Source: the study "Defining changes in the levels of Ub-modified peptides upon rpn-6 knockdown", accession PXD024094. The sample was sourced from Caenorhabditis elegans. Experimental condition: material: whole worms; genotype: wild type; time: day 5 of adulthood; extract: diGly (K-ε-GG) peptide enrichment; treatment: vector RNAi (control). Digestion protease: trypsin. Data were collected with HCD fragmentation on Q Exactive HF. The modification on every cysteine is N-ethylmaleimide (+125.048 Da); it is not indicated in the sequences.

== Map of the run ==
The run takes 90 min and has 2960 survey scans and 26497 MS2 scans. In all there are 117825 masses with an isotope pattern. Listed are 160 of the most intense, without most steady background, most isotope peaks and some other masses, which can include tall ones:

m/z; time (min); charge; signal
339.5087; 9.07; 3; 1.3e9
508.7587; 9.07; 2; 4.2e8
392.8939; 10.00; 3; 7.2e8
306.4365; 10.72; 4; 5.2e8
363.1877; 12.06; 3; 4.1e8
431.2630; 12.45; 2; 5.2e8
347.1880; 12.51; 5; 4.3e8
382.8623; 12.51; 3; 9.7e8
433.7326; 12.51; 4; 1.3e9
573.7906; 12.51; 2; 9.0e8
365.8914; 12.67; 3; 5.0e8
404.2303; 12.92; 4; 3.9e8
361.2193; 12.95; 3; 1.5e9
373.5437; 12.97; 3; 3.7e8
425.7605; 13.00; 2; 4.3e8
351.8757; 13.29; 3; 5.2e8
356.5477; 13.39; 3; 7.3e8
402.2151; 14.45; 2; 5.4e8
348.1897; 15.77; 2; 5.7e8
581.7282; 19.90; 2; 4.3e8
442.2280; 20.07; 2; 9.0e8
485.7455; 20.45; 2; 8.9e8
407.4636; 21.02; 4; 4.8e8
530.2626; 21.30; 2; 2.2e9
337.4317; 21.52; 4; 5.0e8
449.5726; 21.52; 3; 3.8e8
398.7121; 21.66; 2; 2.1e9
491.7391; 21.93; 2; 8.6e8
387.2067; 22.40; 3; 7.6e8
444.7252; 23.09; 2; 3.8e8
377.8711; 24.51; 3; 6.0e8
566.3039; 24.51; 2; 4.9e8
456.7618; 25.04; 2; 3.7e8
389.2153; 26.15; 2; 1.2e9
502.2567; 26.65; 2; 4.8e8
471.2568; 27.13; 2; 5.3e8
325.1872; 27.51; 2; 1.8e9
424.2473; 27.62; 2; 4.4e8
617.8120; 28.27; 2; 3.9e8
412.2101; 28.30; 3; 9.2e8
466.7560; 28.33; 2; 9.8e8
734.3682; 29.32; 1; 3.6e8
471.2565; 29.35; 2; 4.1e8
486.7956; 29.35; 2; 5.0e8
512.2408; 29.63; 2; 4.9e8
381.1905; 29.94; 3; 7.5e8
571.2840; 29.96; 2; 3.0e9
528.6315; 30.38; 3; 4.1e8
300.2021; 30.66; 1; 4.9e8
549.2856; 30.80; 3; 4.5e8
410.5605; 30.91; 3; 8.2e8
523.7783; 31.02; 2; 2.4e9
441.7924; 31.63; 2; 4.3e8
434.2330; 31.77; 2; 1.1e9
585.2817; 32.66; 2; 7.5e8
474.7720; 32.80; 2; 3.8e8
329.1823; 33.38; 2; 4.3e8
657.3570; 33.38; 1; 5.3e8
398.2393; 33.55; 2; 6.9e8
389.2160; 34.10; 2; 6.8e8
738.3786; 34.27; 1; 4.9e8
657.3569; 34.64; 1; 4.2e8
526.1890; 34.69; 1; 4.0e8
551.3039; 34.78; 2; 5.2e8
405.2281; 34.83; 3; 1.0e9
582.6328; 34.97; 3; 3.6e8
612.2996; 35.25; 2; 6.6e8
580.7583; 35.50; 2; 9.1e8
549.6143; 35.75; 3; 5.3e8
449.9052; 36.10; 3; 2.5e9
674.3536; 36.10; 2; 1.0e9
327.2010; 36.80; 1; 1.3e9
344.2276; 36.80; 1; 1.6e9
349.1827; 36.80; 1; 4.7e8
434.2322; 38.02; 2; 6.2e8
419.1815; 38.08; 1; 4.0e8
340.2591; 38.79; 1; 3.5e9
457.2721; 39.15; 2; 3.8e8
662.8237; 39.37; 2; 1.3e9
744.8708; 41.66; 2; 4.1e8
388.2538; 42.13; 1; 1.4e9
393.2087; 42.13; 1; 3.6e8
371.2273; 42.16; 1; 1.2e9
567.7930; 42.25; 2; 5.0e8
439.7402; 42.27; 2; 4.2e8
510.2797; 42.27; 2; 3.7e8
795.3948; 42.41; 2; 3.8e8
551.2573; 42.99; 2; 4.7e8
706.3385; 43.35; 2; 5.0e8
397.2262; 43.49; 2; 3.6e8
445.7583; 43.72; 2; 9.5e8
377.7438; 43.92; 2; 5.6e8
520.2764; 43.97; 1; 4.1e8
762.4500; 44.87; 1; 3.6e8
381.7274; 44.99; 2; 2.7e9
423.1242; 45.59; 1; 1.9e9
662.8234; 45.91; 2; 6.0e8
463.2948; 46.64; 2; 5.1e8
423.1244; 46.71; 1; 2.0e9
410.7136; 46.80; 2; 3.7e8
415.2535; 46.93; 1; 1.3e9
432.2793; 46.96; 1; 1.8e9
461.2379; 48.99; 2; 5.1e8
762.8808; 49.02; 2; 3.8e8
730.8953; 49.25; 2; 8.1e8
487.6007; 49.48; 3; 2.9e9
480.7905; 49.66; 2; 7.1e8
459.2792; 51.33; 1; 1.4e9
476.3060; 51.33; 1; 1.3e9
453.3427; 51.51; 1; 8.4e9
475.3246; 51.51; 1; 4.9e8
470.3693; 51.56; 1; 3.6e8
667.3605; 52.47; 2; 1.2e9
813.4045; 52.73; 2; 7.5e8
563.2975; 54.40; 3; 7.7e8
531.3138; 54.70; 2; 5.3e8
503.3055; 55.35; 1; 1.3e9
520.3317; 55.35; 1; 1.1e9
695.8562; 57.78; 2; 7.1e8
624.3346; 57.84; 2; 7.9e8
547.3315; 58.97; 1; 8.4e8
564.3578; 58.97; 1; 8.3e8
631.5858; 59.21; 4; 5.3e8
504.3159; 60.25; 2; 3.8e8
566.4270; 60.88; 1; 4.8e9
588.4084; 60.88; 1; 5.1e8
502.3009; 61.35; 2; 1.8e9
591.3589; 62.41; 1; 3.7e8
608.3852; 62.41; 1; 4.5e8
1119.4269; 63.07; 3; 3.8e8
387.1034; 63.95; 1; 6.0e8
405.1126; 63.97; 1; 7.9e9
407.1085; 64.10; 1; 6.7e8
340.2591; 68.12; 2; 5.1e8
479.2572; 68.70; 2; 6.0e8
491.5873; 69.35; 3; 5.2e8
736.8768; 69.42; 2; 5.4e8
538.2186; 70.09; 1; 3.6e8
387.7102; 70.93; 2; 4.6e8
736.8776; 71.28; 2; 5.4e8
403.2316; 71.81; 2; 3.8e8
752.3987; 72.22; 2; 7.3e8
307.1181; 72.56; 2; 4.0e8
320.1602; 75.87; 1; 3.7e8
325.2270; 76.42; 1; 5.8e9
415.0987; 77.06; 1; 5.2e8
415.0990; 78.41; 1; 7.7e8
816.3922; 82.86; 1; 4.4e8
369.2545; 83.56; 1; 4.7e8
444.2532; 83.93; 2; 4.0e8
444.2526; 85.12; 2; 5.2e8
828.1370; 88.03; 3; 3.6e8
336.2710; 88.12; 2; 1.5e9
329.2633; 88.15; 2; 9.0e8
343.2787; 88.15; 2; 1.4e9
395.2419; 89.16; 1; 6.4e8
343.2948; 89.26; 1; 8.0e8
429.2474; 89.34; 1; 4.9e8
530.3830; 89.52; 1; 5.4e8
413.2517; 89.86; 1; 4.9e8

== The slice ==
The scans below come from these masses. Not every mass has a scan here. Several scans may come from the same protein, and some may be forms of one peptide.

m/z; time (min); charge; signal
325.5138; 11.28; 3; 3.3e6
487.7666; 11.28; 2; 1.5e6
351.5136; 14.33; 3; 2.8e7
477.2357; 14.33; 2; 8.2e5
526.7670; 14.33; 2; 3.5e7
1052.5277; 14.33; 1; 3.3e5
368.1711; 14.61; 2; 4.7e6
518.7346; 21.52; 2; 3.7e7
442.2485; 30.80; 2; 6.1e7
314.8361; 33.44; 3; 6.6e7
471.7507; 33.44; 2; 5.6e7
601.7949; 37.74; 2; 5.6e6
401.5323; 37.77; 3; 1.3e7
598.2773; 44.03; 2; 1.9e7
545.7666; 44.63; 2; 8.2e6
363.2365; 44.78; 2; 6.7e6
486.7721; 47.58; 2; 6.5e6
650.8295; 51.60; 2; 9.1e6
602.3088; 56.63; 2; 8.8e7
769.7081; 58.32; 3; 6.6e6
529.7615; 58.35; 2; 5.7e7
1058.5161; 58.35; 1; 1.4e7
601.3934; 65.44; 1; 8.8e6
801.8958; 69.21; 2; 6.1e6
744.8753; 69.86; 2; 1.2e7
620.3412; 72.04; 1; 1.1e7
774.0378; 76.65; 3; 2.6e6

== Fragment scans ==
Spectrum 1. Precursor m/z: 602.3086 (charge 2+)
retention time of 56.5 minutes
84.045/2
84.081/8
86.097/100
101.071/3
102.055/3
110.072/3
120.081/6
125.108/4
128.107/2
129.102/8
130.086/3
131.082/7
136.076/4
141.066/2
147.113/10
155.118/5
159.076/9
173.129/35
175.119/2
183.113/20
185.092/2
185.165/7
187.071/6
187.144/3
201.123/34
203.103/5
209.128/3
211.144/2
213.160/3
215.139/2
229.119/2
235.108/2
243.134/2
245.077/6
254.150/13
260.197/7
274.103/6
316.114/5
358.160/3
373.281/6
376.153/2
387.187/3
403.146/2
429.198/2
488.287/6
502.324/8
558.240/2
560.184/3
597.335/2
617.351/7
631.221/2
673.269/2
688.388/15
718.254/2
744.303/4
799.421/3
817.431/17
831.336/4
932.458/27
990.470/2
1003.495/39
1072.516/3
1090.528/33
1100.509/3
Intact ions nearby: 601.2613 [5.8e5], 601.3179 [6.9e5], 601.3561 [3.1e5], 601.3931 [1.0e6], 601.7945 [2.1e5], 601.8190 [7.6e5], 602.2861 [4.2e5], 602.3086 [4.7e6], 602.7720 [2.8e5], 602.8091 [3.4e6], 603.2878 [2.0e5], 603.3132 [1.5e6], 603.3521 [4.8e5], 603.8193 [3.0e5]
Interpreted peaks:
147.113 → y1 +K
260.197 → y2 +L
373.281 → y3 +L
502.324 → y4 +E
617.351 → y5 +D
688.388 → y6 +A
817.431 → y7 +E
932.458 → y8 +D
1003.495 → y9 +A
1090.528 → y10 +S
201.123 → b2 +LS
387.187 → b4 +AD
831.336 → b8
129.102 → y1-18
130.086 → y1-17
799.421 → y7-18
1072.516 → y10-18
183.113 → b2-18
254.150 → b3-18
173.129 → a2
131.082 → internal SA-28
141.066 → internal SA-18
159.076 → internal SA
187.071 → internal AD
215.139 → internal EL-28
243.134 → internal EL
245.077 → internal DE
274.103 → internal SAD
316.114 → internal ADE
358.160 → internal DEL
403.146 → internal SADE
429.198 → internal ADEL
84.045 → imm E-18
84.081 → imm K-17
86.097 → imm L/I
102.055 → imm E
Best candidate: LSADEADELLK
Match confidence: 0.99
Source protein: Myosin, essential light chain (mlc-3, P53014)

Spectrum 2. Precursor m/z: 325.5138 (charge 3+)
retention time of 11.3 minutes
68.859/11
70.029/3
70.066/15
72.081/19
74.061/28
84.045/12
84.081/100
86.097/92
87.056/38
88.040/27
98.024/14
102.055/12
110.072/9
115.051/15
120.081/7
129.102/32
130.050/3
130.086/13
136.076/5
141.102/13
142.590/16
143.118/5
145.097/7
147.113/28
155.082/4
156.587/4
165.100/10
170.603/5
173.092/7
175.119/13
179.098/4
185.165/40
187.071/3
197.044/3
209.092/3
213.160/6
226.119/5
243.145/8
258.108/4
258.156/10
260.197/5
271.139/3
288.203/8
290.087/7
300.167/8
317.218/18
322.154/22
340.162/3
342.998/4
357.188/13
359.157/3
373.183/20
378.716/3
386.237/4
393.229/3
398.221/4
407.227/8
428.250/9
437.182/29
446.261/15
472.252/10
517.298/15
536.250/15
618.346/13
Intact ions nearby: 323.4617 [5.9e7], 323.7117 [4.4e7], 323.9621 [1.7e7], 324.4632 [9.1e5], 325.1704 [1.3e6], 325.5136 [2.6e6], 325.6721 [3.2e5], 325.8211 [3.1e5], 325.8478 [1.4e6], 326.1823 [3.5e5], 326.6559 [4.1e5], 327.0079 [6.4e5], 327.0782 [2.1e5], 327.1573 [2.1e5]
Interpreted peaks:
147.113 → y1 +K
74.061 → y1^2+
260.197 → y2 +L
317.218 → y3 +G
446.261 → y4 +E
517.298 → y5 +A
618.346 → y6 +T
357.188 → b2 +NK[GG]
179.098 → b2^2+
129.102 → y1-18
130.086 → y1-17
428.250 → y4-18
340.162 → b2-17
87.056 → a1
258.108 → internal AEG
359.157 → internal TAEG
84.045 → imm E-18
84.081 → imm K-17
86.097 → imm L/I
102.055 → imm E
Best candidate: NK[GG]TAEGLK
Match confidence: 0.99
Source protein: Large ribosomal subunit protein eL13 (rpl-13, P91128)

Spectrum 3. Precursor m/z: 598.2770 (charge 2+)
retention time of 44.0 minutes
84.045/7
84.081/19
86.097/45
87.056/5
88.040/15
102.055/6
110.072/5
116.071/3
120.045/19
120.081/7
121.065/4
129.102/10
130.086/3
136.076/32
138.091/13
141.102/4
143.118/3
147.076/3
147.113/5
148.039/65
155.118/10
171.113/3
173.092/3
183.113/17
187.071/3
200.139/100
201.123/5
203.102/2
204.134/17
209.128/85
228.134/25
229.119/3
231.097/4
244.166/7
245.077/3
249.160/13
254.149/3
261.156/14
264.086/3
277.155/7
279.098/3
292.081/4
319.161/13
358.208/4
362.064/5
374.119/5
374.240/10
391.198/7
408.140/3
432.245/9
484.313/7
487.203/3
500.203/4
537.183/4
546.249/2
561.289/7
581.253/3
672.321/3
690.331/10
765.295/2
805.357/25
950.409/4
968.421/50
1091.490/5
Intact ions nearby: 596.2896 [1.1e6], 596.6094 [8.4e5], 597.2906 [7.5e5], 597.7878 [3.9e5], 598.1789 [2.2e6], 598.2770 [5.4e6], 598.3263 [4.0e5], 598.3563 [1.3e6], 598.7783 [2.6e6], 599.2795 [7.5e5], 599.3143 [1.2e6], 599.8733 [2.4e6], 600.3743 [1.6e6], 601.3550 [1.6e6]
Interpreted peaks:
147.113 → y1 +K
204.134 → y2 +G
319.161 → y3 +D
432.245 → y4 +L
561.289 → y5 +E
690.331 → y6 +E
805.357 → y7 +D
968.421 → y8 +Y
228.134 → b2 +NL
391.198 → b3 +Y
129.102 → y1-18
130.086 → y1-17
672.321 → y6-18
950.409 → y8-18
87.056 → a1
200.139 → a2
201.123 → internal LD-28
229.119 → internal LD
245.077 → internal DE
249.160 → internal LY-28
277.155 → internal LY
279.098 → internal YD
374.119 → internal DEE
408.140 → internal YDE
487.203 → internal DEEL
537.183 → internal YDEE
84.045 → imm E-18
84.081 → imm K-17
86.097 → imm L/I
88.040 → imm D
102.055 → imm E
136.076 → imm Y
Best candidate: NLYDEELDGK
Match confidence: 0.99
Source protein: Myosin, essential light chain (mlc-3, P53014)

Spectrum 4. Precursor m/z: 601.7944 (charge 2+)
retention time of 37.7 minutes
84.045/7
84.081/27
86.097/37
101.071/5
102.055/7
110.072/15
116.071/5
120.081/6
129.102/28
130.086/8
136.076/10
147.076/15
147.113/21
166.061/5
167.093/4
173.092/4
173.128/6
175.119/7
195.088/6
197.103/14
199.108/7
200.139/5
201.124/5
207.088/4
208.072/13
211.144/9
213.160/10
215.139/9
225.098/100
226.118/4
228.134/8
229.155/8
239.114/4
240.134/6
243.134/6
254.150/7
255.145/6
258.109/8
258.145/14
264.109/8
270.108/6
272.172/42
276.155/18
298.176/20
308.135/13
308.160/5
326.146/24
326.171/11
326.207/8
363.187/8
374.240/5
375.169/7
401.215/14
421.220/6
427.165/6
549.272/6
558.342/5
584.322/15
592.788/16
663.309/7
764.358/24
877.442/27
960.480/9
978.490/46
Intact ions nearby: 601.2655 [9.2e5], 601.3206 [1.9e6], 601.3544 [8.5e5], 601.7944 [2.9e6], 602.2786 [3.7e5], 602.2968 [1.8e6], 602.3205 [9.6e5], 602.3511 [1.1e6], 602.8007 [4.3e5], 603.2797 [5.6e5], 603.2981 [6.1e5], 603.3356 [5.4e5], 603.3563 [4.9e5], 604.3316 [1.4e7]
Interpreted peaks:
175.119 → y1 +R
272.172 → y2 +P
401.215 → y3 +E
663.309 → y5 +FD
764.358 → y6 +T
877.442 → y7 +I
978.490 → y8 +T
225.098 → b2 +SH
326.146 → b3 +T
255.145 → y2-17
960.480 → y8-18
549.272 → y9-18^2+
207.088 → b2-18
308.135 → b3-18
421.220 → b4-18
197.103 → a2
592.788 → prec-18^2+
215.139 → internal TI
239.114 → internal HT
84.045 → imm E-18
86.097 → imm L/I
102.055 → imm E
110.072 → imm H
120.081 → imm F
Best candidate: SHTITFDEPR
Match confidence: 0.99
Source protein: Large ribosomal subunit protein eL13 (rpl-13, P91128)

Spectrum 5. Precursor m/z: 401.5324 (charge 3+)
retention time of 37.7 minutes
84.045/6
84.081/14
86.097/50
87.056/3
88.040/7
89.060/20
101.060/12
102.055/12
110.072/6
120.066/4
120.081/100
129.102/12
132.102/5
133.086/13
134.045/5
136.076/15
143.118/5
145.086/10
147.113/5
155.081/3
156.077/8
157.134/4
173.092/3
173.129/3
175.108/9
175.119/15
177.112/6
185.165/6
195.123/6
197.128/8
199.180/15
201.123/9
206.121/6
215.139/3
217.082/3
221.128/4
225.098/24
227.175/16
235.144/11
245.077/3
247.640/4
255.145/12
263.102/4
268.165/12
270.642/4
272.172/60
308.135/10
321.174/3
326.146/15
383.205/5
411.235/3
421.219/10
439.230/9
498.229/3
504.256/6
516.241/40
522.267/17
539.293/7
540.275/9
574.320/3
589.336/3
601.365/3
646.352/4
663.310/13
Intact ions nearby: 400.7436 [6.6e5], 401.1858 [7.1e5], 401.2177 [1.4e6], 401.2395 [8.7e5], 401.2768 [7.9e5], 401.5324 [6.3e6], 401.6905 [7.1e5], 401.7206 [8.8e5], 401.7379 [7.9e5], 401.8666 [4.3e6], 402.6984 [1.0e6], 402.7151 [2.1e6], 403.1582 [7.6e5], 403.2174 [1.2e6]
Same neutral mass as scan 4, at another charge and at about the same time. The peaks in common include scan 4's b2, b3, y1, y2 and y5.
Interpreted peaks:
175.119 → y1 +R
272.172 → y2 +P
516.241 → y4 +DE
663.310 → y5 +F
225.098 → b2 +SH
326.146 → b3 +T
439.230 → b4 +I
540.275 → b5 +T
270.642 → b5^2+
255.145 → y2-17
383.205 → y3-18
498.229 → y4-18
308.135 → b3-18
421.219 → b4-18
522.267 → b5-18
411.235 → a4
197.128 → internal TI-18
215.139 → internal TI
217.082 → internal DE-28
245.077 → internal DE
263.102 → internal FD
84.045 → imm E-18
86.097 → imm L/I
88.040 → imm D
102.055 → imm E
110.072 → imm H
120.081 → imm F
Best candidate: SHTITFDEPR
Match confidence: 0.99
Source protein: Large ribosomal subunit protein eL13 (rpl-13, P91128)

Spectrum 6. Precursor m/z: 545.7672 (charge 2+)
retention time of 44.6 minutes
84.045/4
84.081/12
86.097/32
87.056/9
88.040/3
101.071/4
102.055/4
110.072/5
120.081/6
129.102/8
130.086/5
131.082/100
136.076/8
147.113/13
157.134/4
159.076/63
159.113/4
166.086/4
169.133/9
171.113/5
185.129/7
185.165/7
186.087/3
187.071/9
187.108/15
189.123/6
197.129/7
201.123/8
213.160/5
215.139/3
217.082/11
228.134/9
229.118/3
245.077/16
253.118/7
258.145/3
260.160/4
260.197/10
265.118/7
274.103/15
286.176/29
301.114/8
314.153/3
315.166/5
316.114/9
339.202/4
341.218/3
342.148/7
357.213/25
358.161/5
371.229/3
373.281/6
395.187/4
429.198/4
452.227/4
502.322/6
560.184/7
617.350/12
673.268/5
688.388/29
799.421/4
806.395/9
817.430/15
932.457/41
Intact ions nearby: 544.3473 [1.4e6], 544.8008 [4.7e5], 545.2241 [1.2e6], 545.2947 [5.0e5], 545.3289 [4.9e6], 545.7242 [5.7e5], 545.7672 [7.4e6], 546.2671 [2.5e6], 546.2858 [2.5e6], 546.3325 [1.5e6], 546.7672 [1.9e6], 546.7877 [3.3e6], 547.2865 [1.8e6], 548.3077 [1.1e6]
Against scan 1, the neutral mass is about 113.08 Da lighter. Shared peaks include scan 1's y1, y2, y3, y4, y5, y6, y7 and y8. Shifted by that mass: that scan's b4 to 274.103 (b3 here).
Interpreted peaks:
147.113 → y1 +K
260.197 → y2 +L
373.281 → y3 +L
502.322 → y4 +E
617.350 → y5 +D
688.388 → y6 +A
817.430 → y7 +E
932.457 → y8 +D
159.076 → b2 +SA
274.103 → b3 +D
129.102 → y1-18
130.086 → y1-17
799.421 → y7-18
131.082 → a2
187.071 → internal AD
217.082 → internal DE-28
245.077 → internal DE
316.114 → internal ADE
358.161 → internal DEL
429.198 → internal ADEL
84.045 → imm E-18
84.081 → imm K-17
86.097 → imm L/I
88.040 → imm D
102.055 → imm E
Best candidate: SADEADELLK
Match confidence: 0.99
Source protein: Myosin, essential light chain (mlc-3, P53014)

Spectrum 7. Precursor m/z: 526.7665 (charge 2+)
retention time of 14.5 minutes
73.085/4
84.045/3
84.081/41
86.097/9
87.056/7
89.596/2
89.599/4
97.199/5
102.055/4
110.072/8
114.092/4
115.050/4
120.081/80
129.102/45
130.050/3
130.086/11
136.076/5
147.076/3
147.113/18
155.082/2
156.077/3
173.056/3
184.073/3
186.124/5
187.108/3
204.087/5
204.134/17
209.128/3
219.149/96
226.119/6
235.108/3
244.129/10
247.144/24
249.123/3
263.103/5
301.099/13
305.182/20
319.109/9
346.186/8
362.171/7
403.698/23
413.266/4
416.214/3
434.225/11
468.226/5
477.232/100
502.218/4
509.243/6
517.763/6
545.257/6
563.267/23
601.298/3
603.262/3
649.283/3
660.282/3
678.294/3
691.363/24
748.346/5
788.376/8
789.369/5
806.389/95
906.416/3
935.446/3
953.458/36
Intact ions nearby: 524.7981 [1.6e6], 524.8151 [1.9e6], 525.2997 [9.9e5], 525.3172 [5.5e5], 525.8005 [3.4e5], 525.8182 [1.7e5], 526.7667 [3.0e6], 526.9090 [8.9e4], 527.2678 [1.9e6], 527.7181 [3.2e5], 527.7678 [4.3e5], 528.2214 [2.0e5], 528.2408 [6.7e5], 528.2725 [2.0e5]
Interpreted peaks:
147.113 → y1 +K
204.134 → y2 +G
305.182 → y3 +T
434.225 → y4 +E
563.267 → y5 +E
691.363 → y6 +K
346.186 → y6^2+
806.389 → y7 +D
403.698 → y7^2+
953.458 → y8 +F
477.232 → y8^2+
247.144 → b2 +VF
362.171 → b3 +D
748.346 → b6 +KEE
906.416 → b8 +TG
129.102 → y1-18
130.086 → y1-17
186.124 → y2-18
187.108 → y2-17
416.214 → y4-18
545.257 → y5-18
788.376 → y7-18
789.369 → y7-17
935.446 → y8-18
468.226 → y8-18^2+
601.298 → b5-18
219.149 → a2
517.763 → prec-18^2+
235.108 → internal FD-28
244.129 → internal DK
263.103 → internal FD
502.218 → internal DKEE
84.045 → imm E-18
84.081 → imm K-17
102.055 → imm E
120.081 → imm F
Best candidate: VFDKEETGK
Match confidence: 0.99
Source protein: Myosin, essential light chain (mlc-3, P53014)

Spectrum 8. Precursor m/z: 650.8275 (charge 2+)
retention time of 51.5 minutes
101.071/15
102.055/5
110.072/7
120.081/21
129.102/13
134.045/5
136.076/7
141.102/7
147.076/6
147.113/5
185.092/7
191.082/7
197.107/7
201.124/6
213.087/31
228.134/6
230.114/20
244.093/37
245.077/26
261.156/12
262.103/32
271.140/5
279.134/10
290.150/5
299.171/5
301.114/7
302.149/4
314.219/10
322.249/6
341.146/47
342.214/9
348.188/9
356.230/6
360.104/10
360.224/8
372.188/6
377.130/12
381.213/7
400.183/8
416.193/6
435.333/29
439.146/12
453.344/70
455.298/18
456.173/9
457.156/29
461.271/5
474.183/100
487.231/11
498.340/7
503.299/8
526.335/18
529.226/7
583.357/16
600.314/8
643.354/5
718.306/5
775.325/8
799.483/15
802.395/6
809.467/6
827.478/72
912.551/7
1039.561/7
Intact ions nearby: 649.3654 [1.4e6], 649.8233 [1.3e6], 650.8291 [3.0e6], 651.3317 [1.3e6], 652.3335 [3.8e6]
Interpreted peaks:
134.045 → y1 +D
262.103 → y2 +Q
377.130 → y3 +D
474.183 → y4 +P
718.306 → y6 +PF
775.325 → y7 +G
342.214 → b2 +K[GG]V
455.298 → b3 +L
526.335 → b4 +A
583.357 → b5 +G
827.478 → b7 +PF
1039.561 → b9 +PD
244.093 → y2-18
245.077 → y2-17
360.104 → y3-17
456.173 → y4-18
457.156 → y4-17
809.467 → b7-18
314.219 → a2
498.340 → a4
799.483 → a7
185.092 → internal PD-28
213.087 → internal PD
302.149 → internal GPF
341.146 → internal PDQ
101.071 → imm Q
120.081 → imm F
Best candidate: K[GG]VLAGPFPDQD
Match confidence: 0.90
Source protein: Myosin, essential light chain (mlc-3, P53014)

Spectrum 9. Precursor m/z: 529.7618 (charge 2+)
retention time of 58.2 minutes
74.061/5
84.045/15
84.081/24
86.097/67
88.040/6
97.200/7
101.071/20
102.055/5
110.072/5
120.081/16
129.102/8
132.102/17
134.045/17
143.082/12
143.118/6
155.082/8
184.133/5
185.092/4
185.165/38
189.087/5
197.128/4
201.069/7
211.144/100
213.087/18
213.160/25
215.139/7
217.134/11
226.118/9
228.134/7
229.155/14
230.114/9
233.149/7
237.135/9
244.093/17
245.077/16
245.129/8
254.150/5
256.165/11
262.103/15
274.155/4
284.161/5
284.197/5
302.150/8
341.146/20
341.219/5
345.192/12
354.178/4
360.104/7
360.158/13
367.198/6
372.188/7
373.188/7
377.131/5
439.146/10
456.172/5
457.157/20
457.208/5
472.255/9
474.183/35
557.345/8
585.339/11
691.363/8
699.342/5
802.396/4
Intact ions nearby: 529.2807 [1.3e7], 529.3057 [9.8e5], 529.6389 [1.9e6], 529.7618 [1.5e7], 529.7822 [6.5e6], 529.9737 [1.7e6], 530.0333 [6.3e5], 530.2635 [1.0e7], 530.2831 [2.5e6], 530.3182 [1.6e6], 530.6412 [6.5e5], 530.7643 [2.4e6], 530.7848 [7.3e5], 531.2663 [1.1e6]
Against scan 8, this peptide measures about 242.13 Da lighter. Shared peaks include scan 8's y1, y2, y3 and y4. Shifted by that mass: that scan's b3 to 213.160 (b2 here), b4 to 284.197 (b3 here), b5 to 341.219 (b4 here), b7 to 585.339 (b6 here).
Interpreted peaks:
134.045 → y1 +D
262.103 → y2 +Q
377.131 → y3 +D
474.183 → y4 +P
213.160 → b2 +VL
284.197 → b3 +A
341.219 → b4 +G
585.339 → b6 +PF
244.093 → y2-18
245.077 → y2-17
360.104 → y3-17
456.172 → y4-18
457.157 → y4-17
185.165 → a2
557.345 → a6
226.118 → internal AGP
302.150 → internal GPF
341.146 → internal PDQ
360.158 → internal FPD
373.188 → internal AGPF
457.208 → internal PFPD
84.045 → imm Q-17
86.097 → imm L/I
88.040 → imm D
101.071 → imm Q
120.081 → imm F
Best candidate: VLAGPFPDQD
Match confidence: 0.99
Source protein: Myosin, essential light chain (mlc-3, P53014)

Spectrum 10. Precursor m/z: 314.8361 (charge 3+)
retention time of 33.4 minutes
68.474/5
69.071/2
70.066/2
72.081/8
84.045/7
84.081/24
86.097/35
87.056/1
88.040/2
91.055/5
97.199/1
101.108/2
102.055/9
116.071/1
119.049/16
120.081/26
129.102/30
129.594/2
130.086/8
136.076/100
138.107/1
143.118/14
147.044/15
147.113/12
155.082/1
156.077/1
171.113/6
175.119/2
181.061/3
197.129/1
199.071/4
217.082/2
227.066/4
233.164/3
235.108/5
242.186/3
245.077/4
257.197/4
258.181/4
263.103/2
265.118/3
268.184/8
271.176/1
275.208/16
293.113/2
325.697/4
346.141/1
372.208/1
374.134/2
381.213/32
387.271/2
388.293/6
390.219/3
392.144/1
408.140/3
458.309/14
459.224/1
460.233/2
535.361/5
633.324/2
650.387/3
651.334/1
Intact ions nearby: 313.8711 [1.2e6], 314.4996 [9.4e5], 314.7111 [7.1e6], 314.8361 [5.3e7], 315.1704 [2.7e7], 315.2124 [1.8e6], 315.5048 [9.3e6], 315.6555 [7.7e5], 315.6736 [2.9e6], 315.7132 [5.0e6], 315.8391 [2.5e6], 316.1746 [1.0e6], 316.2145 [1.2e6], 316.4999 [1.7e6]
Interpreted peaks:
147.113 → y1 +K
275.208 → y2 +K
138.107 → y2^2+
388.293 → y3 +I
535.361 → y4 +F
268.184 → y4^2+
650.387 → y5 +D
325.697 → y5^2+
390.219 → y6^2+ +E
293.113 → b2 +YE
408.140 → b3 +D
129.102 → y1-18
130.086 → y1-17
257.197 → y2-18
258.181 → y2-17
129.594 → y2-17^2+
381.213 → y6-18^2+
265.118 → a2
217.082 → internal ED-28
227.066 → internal ED-18
235.108 → internal DF-28
242.186 → internal IK
245.077 → internal ED
263.103 → internal DF
374.134 → internal EDF-18
392.144 → internal EDF
84.045 → imm E-18
84.081 → imm K-17
86.097 → imm L/I
88.040 → imm D
101.108 → imm K
102.055 → imm E
120.081 → imm F
136.076 → imm Y
Best candidate: YEDFIKK
Match confidence: 0.99
Source protein: Myosin, essential light chain (mlc-3, P53014)

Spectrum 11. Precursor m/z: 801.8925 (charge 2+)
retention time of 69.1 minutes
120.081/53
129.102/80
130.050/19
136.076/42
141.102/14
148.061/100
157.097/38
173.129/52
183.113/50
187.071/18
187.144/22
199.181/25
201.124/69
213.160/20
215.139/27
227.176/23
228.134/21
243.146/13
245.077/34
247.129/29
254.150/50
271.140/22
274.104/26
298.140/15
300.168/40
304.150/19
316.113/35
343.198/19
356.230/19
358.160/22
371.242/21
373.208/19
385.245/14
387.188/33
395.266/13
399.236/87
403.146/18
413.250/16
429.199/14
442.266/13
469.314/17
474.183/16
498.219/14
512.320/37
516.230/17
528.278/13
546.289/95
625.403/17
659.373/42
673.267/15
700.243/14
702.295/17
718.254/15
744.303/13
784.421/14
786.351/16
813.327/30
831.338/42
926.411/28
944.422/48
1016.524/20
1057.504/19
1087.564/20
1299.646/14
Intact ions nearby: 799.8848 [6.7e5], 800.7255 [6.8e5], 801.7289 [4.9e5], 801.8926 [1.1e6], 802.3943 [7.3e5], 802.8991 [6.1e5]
Compared with scan 1, this peptide measures about 399.17 Da heavier. Recurring here: scan 1's b2, b4 and b8. Moved by the same mass: scan 1's y1 to 546.289 (y4 here), y2 to 659.373 (y5 here), y5 to 1016.524 (y8 here), y6 to 1087.564 (y9 here).
Interpreted peaks:
148.061 → y1 +E
247.129 → y2 +V
304.150 → y3 +G
546.289 → y4 +K[GG]
659.373 → y5 +L
1016.524 → y8 +DEL
1087.564 → y9 +A
201.124 → b2 +LS
387.188 → b4 +AD
516.230 → b5 +E
702.295 → b7 +AD
831.338 → b8 +E
944.422 → b9 +L
1057.504 → b10 +L
1299.646 → b11 +K[GG]
130.050 → y1-18
528.278 → y4-18
183.113 → b2-18
254.150 → b3-18
498.219 → b5-18
813.327 → b8-18
926.411 → b9-18
173.129 → a2
129.102 → internal GV-28
157.097 → internal GV
187.071 → internal AD
199.181 → internal LL-28
227.176 → internal LL
245.077 → internal DE
274.104 → internal SAD
300.168 → internal K[GG]G
316.113 → internal ADE
356.230 → internal LK[GG]
358.160 → internal DEL
399.236 → internal K[GG]GV
403.146 → internal SADE
413.250 → internal LK[GG]G
429.199 → internal ADEL
469.314 → internal LLK[GG]
512.320 → internal LK[GG]GV
Best candidate: LSADEADELLK[GG]GVE
Match confidence: 0.90
Source protein: Myosin, essential light chain (mlc-3, P53014)

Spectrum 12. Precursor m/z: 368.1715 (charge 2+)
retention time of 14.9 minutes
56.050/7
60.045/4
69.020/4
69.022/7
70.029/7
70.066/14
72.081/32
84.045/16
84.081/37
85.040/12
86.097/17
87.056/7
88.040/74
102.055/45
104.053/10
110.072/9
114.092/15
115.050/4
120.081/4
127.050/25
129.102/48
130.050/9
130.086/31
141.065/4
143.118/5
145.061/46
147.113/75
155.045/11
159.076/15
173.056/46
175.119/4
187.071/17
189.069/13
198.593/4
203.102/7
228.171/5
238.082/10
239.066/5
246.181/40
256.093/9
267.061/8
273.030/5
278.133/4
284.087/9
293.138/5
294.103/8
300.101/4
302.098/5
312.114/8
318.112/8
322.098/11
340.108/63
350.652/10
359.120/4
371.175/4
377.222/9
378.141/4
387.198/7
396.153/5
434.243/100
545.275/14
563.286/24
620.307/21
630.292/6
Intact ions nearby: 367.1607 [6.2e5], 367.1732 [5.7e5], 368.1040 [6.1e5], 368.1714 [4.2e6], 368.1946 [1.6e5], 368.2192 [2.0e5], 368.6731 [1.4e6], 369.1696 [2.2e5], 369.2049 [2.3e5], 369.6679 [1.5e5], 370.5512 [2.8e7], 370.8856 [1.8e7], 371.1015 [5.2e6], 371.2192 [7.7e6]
Interpreted peaks:
147.113 → y1 +K
246.181 → y2 +V
377.222 → y3 +M
434.243 → y4 +G
563.286 → y5 +E
620.307 → y6 +G
173.056 → b2 +DG
302.098 → b3 +E
359.120 → b4 +G
129.102 → y1-18
130.086 → y1-17
228.171 → y2-18
545.275 → y5-18
155.045 → b2-18
284.087 → b3-18
88.040 → a1
145.061 → a2
159.076 → internal GE-28
187.071 → internal GE
189.069 → internal GM
300.101 → internal EGM-18
318.112 → internal EGM
72.081 → imm V
84.045 → imm E-18
84.081 → imm K-17
102.055 → imm E
104.053 → imm M
Best candidate: DGEGMVK
Match confidence: 0.99
Source protein: Myosin, essential light chain (mlc-3, P53014)

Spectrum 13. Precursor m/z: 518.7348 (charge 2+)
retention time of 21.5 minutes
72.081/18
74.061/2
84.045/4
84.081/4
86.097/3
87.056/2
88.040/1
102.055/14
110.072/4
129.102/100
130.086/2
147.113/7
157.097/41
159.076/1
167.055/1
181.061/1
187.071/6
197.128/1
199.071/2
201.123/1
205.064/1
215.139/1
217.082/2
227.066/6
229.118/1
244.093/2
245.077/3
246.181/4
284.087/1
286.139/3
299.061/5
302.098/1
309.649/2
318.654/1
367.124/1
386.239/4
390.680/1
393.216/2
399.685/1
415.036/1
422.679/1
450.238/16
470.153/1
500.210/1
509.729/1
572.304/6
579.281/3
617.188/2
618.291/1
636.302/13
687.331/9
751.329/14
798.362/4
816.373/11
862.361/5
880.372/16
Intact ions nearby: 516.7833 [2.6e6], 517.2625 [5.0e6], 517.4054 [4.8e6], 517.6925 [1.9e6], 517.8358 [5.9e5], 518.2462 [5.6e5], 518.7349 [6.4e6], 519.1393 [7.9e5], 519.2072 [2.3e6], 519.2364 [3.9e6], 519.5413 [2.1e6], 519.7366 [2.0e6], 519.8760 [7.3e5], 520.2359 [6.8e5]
Interpreted peaks:
147.113 → y1 +K
246.181 → y2 +V
393.216 → y3 +M[Oxidation]
450.238 → y4 +G
579.281 → y5 +E
636.302 → y6 +G
318.654 → y6^2+
751.329 → y7 +D
880.372 → y8 +E
157.097 → b2 +GV
286.139 → b3 +E
130.086 → y1-17
386.239 → y4-64
572.304 → y6-64
618.291 → y6-18
309.649 → y6-18^2+
687.331 → y7-64
816.373 → y8-64
862.361 → y8-18
129.102 → a2
509.729 → prec-18^2+
159.076 → internal GE-28
187.071 → internal GE
201.123 → internal VE-28
205.064 → internal GM[Oxidation]
217.082 → internal ED-28
227.066 → internal ED-18
229.118 → internal VE
244.093 → internal GEG
245.077 → internal ED
284.087 → internal EDG-18
302.098 → internal EDG
72.081 → imm V
84.045 → imm E-18
84.081 → imm K-17
88.040 → imm D
102.055 → imm E
Best candidate: GVEDGEGM[Oxidation]VK
Match confidence: 0.99
Source protein: Myosin, essential light chain (mlc-3, P53014)

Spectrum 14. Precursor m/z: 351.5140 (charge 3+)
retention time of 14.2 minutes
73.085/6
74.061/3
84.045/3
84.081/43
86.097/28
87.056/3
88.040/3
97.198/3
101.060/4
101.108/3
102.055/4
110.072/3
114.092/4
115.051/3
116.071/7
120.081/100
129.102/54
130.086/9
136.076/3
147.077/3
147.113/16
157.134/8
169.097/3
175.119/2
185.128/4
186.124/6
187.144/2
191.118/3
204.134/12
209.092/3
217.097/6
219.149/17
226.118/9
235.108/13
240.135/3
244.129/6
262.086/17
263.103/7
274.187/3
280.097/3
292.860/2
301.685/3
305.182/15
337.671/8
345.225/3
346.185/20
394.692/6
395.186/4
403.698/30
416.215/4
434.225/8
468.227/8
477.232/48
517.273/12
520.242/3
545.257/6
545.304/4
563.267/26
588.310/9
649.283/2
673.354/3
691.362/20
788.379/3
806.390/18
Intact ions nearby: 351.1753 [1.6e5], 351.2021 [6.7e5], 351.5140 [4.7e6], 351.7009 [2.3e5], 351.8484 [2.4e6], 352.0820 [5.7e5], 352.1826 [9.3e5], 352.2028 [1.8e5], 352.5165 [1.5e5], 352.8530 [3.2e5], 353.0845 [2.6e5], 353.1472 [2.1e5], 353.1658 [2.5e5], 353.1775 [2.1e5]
The same neutral mass as scan 7, at another charge and at about the same time. The peaks in common include scan 7's y3, y4, y5, y6, y6^2+, y7, y7^2+ and y8^2+.
Interpreted peaks:
147.113 → y1 +K
74.061 → y1^2+
204.134 → y2 +G
305.182 → y3 +T
434.225 → y4 +E
563.267 → y5 +E
691.362 → y6 +K
346.185 → y6^2+
806.390 → y7 +D
403.698 → y7^2+
477.232 → y8^2+ +F
129.102 → y1-18
130.086 → y1-17
186.124 → y2-18
416.215 → y4-18
545.257 → y5-18
673.354 → y6-18
337.671 → y6-17^2+
788.379 → y7-18
394.692 → y7-18^2+
395.186 → y7-17^2+
468.227 → y8-18^2+
219.149 → a2
235.108 → internal FD-28
244.129 → internal DK
263.103 → internal FD
520.242 → internal FDKE
84.045 → imm E-18
84.081 → imm K-17
88.040 → imm D
101.108 → imm K
102.055 → imm E
120.081 → imm F
Best candidate: VFDKEETGK
Match confidence: 0.99
Source protein: Myosin, essential light chain (mlc-3, P53014)

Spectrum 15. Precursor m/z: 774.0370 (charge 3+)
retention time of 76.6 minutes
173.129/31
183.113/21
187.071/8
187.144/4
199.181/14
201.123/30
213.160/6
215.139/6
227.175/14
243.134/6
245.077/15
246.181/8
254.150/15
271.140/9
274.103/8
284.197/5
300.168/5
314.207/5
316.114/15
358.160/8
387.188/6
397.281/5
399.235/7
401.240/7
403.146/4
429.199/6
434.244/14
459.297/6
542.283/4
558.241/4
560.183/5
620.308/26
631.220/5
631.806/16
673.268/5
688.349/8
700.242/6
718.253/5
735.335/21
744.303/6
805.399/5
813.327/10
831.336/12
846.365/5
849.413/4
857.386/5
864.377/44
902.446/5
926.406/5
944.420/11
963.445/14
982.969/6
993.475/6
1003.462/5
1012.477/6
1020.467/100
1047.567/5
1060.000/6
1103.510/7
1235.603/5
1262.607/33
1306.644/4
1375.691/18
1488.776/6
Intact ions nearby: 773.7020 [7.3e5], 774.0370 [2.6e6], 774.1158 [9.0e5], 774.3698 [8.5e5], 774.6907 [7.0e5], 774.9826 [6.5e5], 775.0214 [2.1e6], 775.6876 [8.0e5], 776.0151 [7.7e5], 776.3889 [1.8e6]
Interpreted peaks:
246.181 → y2 +VK
434.244 → y4 +GM
620.308 → y6 +GE
735.335 → y7 +D
864.377 → y8 +E
963.445 → y9 +V
1020.467 → y10 +G
1262.607 → y11 +K[GG]
631.806 → y11^2+
1375.691 → y12 +L
688.349 → y12^2+
1488.776 → y13 +L
902.446 → y16^2+ +ADE
1060.000 → y19^2+ +ADE
1103.510 → y20^2+ +S
201.123 → b2 +LS
387.188 → b4 +AD
831.336 → b8
944.420 → b9 +L
846.365 → y8-18
183.113 → b2-18
254.150 → b3-18
813.327 → b8-18
926.406 → b9-18
173.129 → a2
187.071 → internal AD
199.181 → internal LL-28
215.139 → internal EL-28
227.175 → internal LL
243.134 → internal EL
245.077 → internal DE
274.103 → internal SAD
300.168 → internal K[GG]G
316.114 → internal ADE
358.160 → internal DEL
399.235 → internal K[GG]GV
403.146 → internal SADE
429.199 → internal ADEL
Best candidate: LSADEADELLK[GG]GVEDGEGMVK isolated at M+1
Match confidence: 0.99
Source protein: Myosin, essential light chain (mlc-3, P53014)

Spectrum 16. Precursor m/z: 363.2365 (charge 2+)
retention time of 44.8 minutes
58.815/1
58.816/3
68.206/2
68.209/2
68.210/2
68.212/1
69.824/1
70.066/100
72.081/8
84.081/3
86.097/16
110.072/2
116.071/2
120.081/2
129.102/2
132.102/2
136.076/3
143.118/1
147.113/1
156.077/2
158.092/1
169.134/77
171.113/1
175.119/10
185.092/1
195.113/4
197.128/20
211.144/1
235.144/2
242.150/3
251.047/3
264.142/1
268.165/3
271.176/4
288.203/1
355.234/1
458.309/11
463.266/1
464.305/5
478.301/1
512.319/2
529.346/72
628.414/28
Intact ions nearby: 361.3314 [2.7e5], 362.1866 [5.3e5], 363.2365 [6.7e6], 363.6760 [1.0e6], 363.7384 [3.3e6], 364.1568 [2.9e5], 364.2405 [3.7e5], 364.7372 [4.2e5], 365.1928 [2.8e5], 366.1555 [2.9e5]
Interpreted peaks:
175.119 → y1 +R
288.203 → y2 +L
458.309 → y4 +GL
529.346 → y5 +A
628.414 → y6 +V
197.128 → b2 +PV
268.165 → b3 +A
158.092 → y1-17
271.176 → y2-17
512.319 → y5-17
169.134 → a2
143.118 → internal VA-28
171.113 → internal VA
242.150 → internal AGL
355.234 → internal AGLL
70.066 → imm P
72.081 → imm V
86.097 → imm L/I
Best candidate: PVAGLLR
Match confidence: 0.98
Source protein: Large ribosomal subunit protein eL13 (rpl-13, P91128)

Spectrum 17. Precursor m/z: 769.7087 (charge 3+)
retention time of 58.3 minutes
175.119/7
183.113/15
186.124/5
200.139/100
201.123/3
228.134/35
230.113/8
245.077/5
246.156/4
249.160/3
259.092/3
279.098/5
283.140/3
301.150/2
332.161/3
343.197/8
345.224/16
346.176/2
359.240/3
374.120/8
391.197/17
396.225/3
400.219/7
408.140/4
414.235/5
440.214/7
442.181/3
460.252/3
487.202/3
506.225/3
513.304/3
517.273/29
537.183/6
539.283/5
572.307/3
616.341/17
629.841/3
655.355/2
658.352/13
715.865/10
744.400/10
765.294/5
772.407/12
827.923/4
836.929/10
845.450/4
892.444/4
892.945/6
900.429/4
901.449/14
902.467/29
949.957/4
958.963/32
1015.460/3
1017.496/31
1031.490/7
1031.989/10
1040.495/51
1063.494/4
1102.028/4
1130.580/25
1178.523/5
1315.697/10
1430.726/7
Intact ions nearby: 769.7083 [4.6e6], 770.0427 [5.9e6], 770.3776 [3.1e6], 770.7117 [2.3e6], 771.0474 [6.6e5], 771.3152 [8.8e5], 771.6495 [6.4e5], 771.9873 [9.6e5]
Against scan 3, this peptide measures about 1111.56 Da heavier. Shared peaks include that scan's b2 and b3. Moved by the same mass: scan 3's y2 to 1315.697 (y13 here), y3 to 1430.726 (y14 here).
Interpreted peaks:
175.119 → y1 +R
246.156 → y2 +A
345.224 → y3 +V
460.252 → y4 +D
517.273 → y5 +G
616.341 → y6 +V
744.400 → y7 +Q
845.450 → y8 +T
902.467 → y9 +G
1017.496 → y10 +D
1130.580 → y11 +I
629.841 → y12^2+ +K
1315.697 → y13 +G
658.352 → y13^2+
1430.726 → y14 +D
715.865 → y14^2+
772.407 → y15^2+ +L
836.929 → y16^2+ +E
901.449 → y17^2+ +E
958.963 → y18^2+ +D
1040.495 → y19^2+ +Y
228.134 → b2 +NL
391.197 → b3 +Y
506.225 → b4 +D
1031.490 → b19^2+
827.923 → y16-18^2+
892.444 → y17-18^2+
892.945 → y17-17^2+
949.957 → y18-18^2+
1031.989 → y19-17^2+
200.139 → a2
186.124 → internal GK
230.113 → internal TQ
245.077 → internal DE
259.092 → internal EE
279.098 → internal YD
301.150 → internal DGK
374.120 → internal DEE
408.140 → internal YDE
414.235 → internal LDGK
487.202 → internal DEEL
537.183 → internal YDEE
Best candidate: NLYDEELDGKIDGTQVGDVAR
Match confidence: 0.99
Source protein: Myosin, essential light chain (mlc-3, P53014)

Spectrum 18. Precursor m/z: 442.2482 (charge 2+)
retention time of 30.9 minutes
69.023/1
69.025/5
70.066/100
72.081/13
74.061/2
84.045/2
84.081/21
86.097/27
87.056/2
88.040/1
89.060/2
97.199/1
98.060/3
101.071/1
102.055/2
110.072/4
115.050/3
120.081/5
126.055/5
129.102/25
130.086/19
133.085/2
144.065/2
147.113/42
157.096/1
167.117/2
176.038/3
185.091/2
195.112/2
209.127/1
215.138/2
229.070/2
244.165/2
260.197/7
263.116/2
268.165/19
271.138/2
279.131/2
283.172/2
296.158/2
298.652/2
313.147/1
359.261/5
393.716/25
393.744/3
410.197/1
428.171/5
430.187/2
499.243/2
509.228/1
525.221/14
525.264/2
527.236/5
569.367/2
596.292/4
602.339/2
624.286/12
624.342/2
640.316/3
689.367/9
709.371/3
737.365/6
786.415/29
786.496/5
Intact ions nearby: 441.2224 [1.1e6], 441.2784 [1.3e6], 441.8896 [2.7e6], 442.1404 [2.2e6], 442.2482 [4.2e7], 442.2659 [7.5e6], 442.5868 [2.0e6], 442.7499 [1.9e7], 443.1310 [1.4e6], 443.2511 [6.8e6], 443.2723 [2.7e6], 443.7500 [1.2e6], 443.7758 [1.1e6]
Interpreted peaks:
147.113 → y1 +K
260.197 → y2 +L
359.261 → y3 +V
602.339 → y5 +QD
689.367 → y6 +S
786.415 → y7 +P
393.716 → y7^2+
195.112 → b2 +PP
410.197 → b4 +SQ
525.221 → b5 +D
624.286 → b6 +V
737.365 → b7 +L
130.086 → y1-17
167.117 → a2
596.292 → a6
157.096 → internal PS-28
185.091 → internal PS
313.147 → internal PSQ
428.171 → internal PSQD
430.187 → internal SQDV
527.236 → internal PSQDV
70.066 → imm P
72.081 → imm V
86.097 → imm L/I
Best candidate: PPSQDVLK
Match confidence: 0.99
Source protein: Myosin, essential light chain (mlc-3, P53014)

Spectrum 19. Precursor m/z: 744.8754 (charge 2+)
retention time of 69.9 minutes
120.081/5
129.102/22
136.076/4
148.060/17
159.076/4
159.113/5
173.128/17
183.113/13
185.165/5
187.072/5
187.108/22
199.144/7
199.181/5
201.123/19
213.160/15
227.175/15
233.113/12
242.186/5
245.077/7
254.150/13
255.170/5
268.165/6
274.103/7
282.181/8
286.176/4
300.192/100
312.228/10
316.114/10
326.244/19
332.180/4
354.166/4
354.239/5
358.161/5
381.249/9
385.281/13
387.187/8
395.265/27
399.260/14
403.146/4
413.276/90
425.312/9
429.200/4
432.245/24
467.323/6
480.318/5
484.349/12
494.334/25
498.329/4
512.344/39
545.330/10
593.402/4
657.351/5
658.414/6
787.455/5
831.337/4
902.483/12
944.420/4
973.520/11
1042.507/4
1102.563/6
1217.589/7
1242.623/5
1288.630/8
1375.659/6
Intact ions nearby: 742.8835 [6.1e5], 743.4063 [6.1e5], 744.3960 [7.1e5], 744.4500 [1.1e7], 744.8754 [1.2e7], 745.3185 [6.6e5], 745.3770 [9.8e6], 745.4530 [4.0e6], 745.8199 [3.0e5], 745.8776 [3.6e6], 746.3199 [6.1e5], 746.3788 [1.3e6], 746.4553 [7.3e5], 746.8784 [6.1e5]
Relative to scan 11, this peptide measures about 114.03 Da lighter. Recurring here: that scan's b2, b4, b8, b9 and y1. Shifted by that mass: scan 11's y4 to 432.245, y5 to 545.330, y8 to 902.483, y9 to 973.520.
Interpreted peaks:
148.060 → y1 +E
432.245 → y4 +KGV
545.330 → y5 +L
658.414 → y6 +L
787.455 → y7 +E
902.483 → y8 +D
973.520 → y9 +A
1102.563 → y10 +E
1217.589 → y11 +D
1288.630 → y12 +A
1375.659 → y13 +S
201.123 → b2 +LS
387.187 → b4 +AD
831.337 → b8
944.420 → b9 +L
1242.623 → b12 +LKG
183.113 → b2-18
254.150 → b3-18
173.128 → a2
274.103 → internal SAD
316.114 → internal ADE
358.161 → internal DEL
403.146 → internal SADE
429.200 → internal ADEL
Best candidate: LSADEADELLKGVE
Match confidence: 0.99
Source protein: Myosin, essential light chain (mlc-3, P53014)

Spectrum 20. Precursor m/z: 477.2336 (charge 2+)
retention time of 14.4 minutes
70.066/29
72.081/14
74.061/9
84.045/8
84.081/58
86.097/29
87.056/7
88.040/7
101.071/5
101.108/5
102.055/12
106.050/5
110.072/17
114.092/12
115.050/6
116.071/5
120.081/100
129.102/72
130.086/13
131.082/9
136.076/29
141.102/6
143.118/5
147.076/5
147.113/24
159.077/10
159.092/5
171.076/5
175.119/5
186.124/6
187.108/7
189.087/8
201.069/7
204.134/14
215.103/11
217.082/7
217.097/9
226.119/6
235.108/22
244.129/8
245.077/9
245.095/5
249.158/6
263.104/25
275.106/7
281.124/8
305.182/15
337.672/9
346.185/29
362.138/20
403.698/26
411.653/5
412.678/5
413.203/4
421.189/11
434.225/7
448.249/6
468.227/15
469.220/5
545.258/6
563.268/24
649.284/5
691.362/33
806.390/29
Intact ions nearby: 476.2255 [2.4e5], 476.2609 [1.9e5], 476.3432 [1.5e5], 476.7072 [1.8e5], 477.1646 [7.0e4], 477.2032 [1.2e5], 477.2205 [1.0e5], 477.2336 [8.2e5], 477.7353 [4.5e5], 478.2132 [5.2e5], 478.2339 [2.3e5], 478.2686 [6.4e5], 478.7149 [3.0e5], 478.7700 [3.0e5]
Against scan 7, this peptide measures about 99.07 Da lighter. The two peak together, so the shorter may have broken off the longer in the ion source. Shared peaks include that scan's y2, y3, y4, y5, y6, y6^2+, y7 and y7^2+. Moved by the same mass: scan 7's b3 to 263.104 (b2 here), b6 to 649.284 (b5 here).
Interpreted peaks:
147.113 → y1 +K
204.134 → y2 +G
305.182 → y3 +T
434.225 → y4 +E
563.268 → y5 +E
691.362 → y6 +K
346.185 → y6^2+
806.390 → y7 +D
403.698 → y7^2+
263.104 → b2 +FD
649.284 → b5 +KEE
129.102 → y1-18
130.086 → y1-17
186.124 → y2-18
187.108 → y2-17
545.258 → y5-18
337.672 → y6-17^2+
245.095 → b2-18
235.108 → a2
468.227 → prec-18^2+
131.082 → internal TG-28
159.077 → internal TG
244.129 → internal DK
74.061 → imm T
84.045 → imm E-18
84.081 → imm K-17
88.040 → imm D
101.108 → imm K
102.055 → imm E
120.081 → imm F
Best candidate: FDKEETGK
Match confidence: 0.99
Source protein: Myosin, essential light chain (mlc-3, P53014)

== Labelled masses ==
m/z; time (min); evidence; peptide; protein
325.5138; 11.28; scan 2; NK[GG]TAEGLK; rpl-13
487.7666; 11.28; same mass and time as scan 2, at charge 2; NK[GG]TAEGLK; rpl-13
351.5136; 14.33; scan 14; VFDKEETGK; mlc-3
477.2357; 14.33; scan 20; FDKEETGK; mlc-3
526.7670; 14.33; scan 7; VFDKEETGK; mlc-3
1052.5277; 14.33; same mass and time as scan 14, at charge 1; VFDKEETGK; mlc-3
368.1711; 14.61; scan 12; DGEGMVK; mlc-3
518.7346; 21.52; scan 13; GVEDGEGM[Oxidation]VK; mlc-3
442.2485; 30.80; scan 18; PPSQDVLK; mlc-3
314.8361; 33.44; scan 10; YEDFIKK; mlc-3
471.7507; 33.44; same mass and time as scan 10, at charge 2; YEDFIKK; mlc-3
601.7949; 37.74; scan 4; SHTITFDEPR; rpl-13
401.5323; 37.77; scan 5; SHTITFDEPR; rpl-13
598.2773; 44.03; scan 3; NLYDEELDGK; mlc-3
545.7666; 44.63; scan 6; SADEADELLK; mlc-3
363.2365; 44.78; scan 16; PVAGLLR; rpl-13
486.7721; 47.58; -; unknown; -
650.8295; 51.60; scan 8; K[GG]VLAGPFPDQD; mlc-3
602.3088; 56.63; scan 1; LSADEADELLK; mlc-3
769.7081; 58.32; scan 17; NLYDEELDGKIDGTQVGDVAR; mlc-3
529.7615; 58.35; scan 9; VLAGPFPDQD; mlc-3
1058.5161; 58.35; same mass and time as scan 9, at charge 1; VLAGPFPDQD; mlc-3
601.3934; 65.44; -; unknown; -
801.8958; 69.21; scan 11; LSADEADELLK[GG]GVE; mlc-3
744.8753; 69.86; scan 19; LSADEADELLKGVE; mlc-3
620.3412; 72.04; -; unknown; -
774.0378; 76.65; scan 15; LSADEADELLK[GG]GVEDGEGMVK isolated at M+1; mlc-3

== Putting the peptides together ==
- Scans 1, 3, 6, 7, 8, 9, 10, 11, 12, 13, 14, 15, 17, 18, 19 and 20: 14 peptides of Myosin, essential light chain (mlc-3, P53014). These scans cover residues 3-10, 14-34, 91-99 and 116-153 of its 153 residues.
- Scans 2, 4, 5 and 16: 3 peptides of Large ribosomal subunit protein eL13 (rpl-13, P91128). These scans cover residues 50-56, 104-111 and 158-167 of its 207 residues.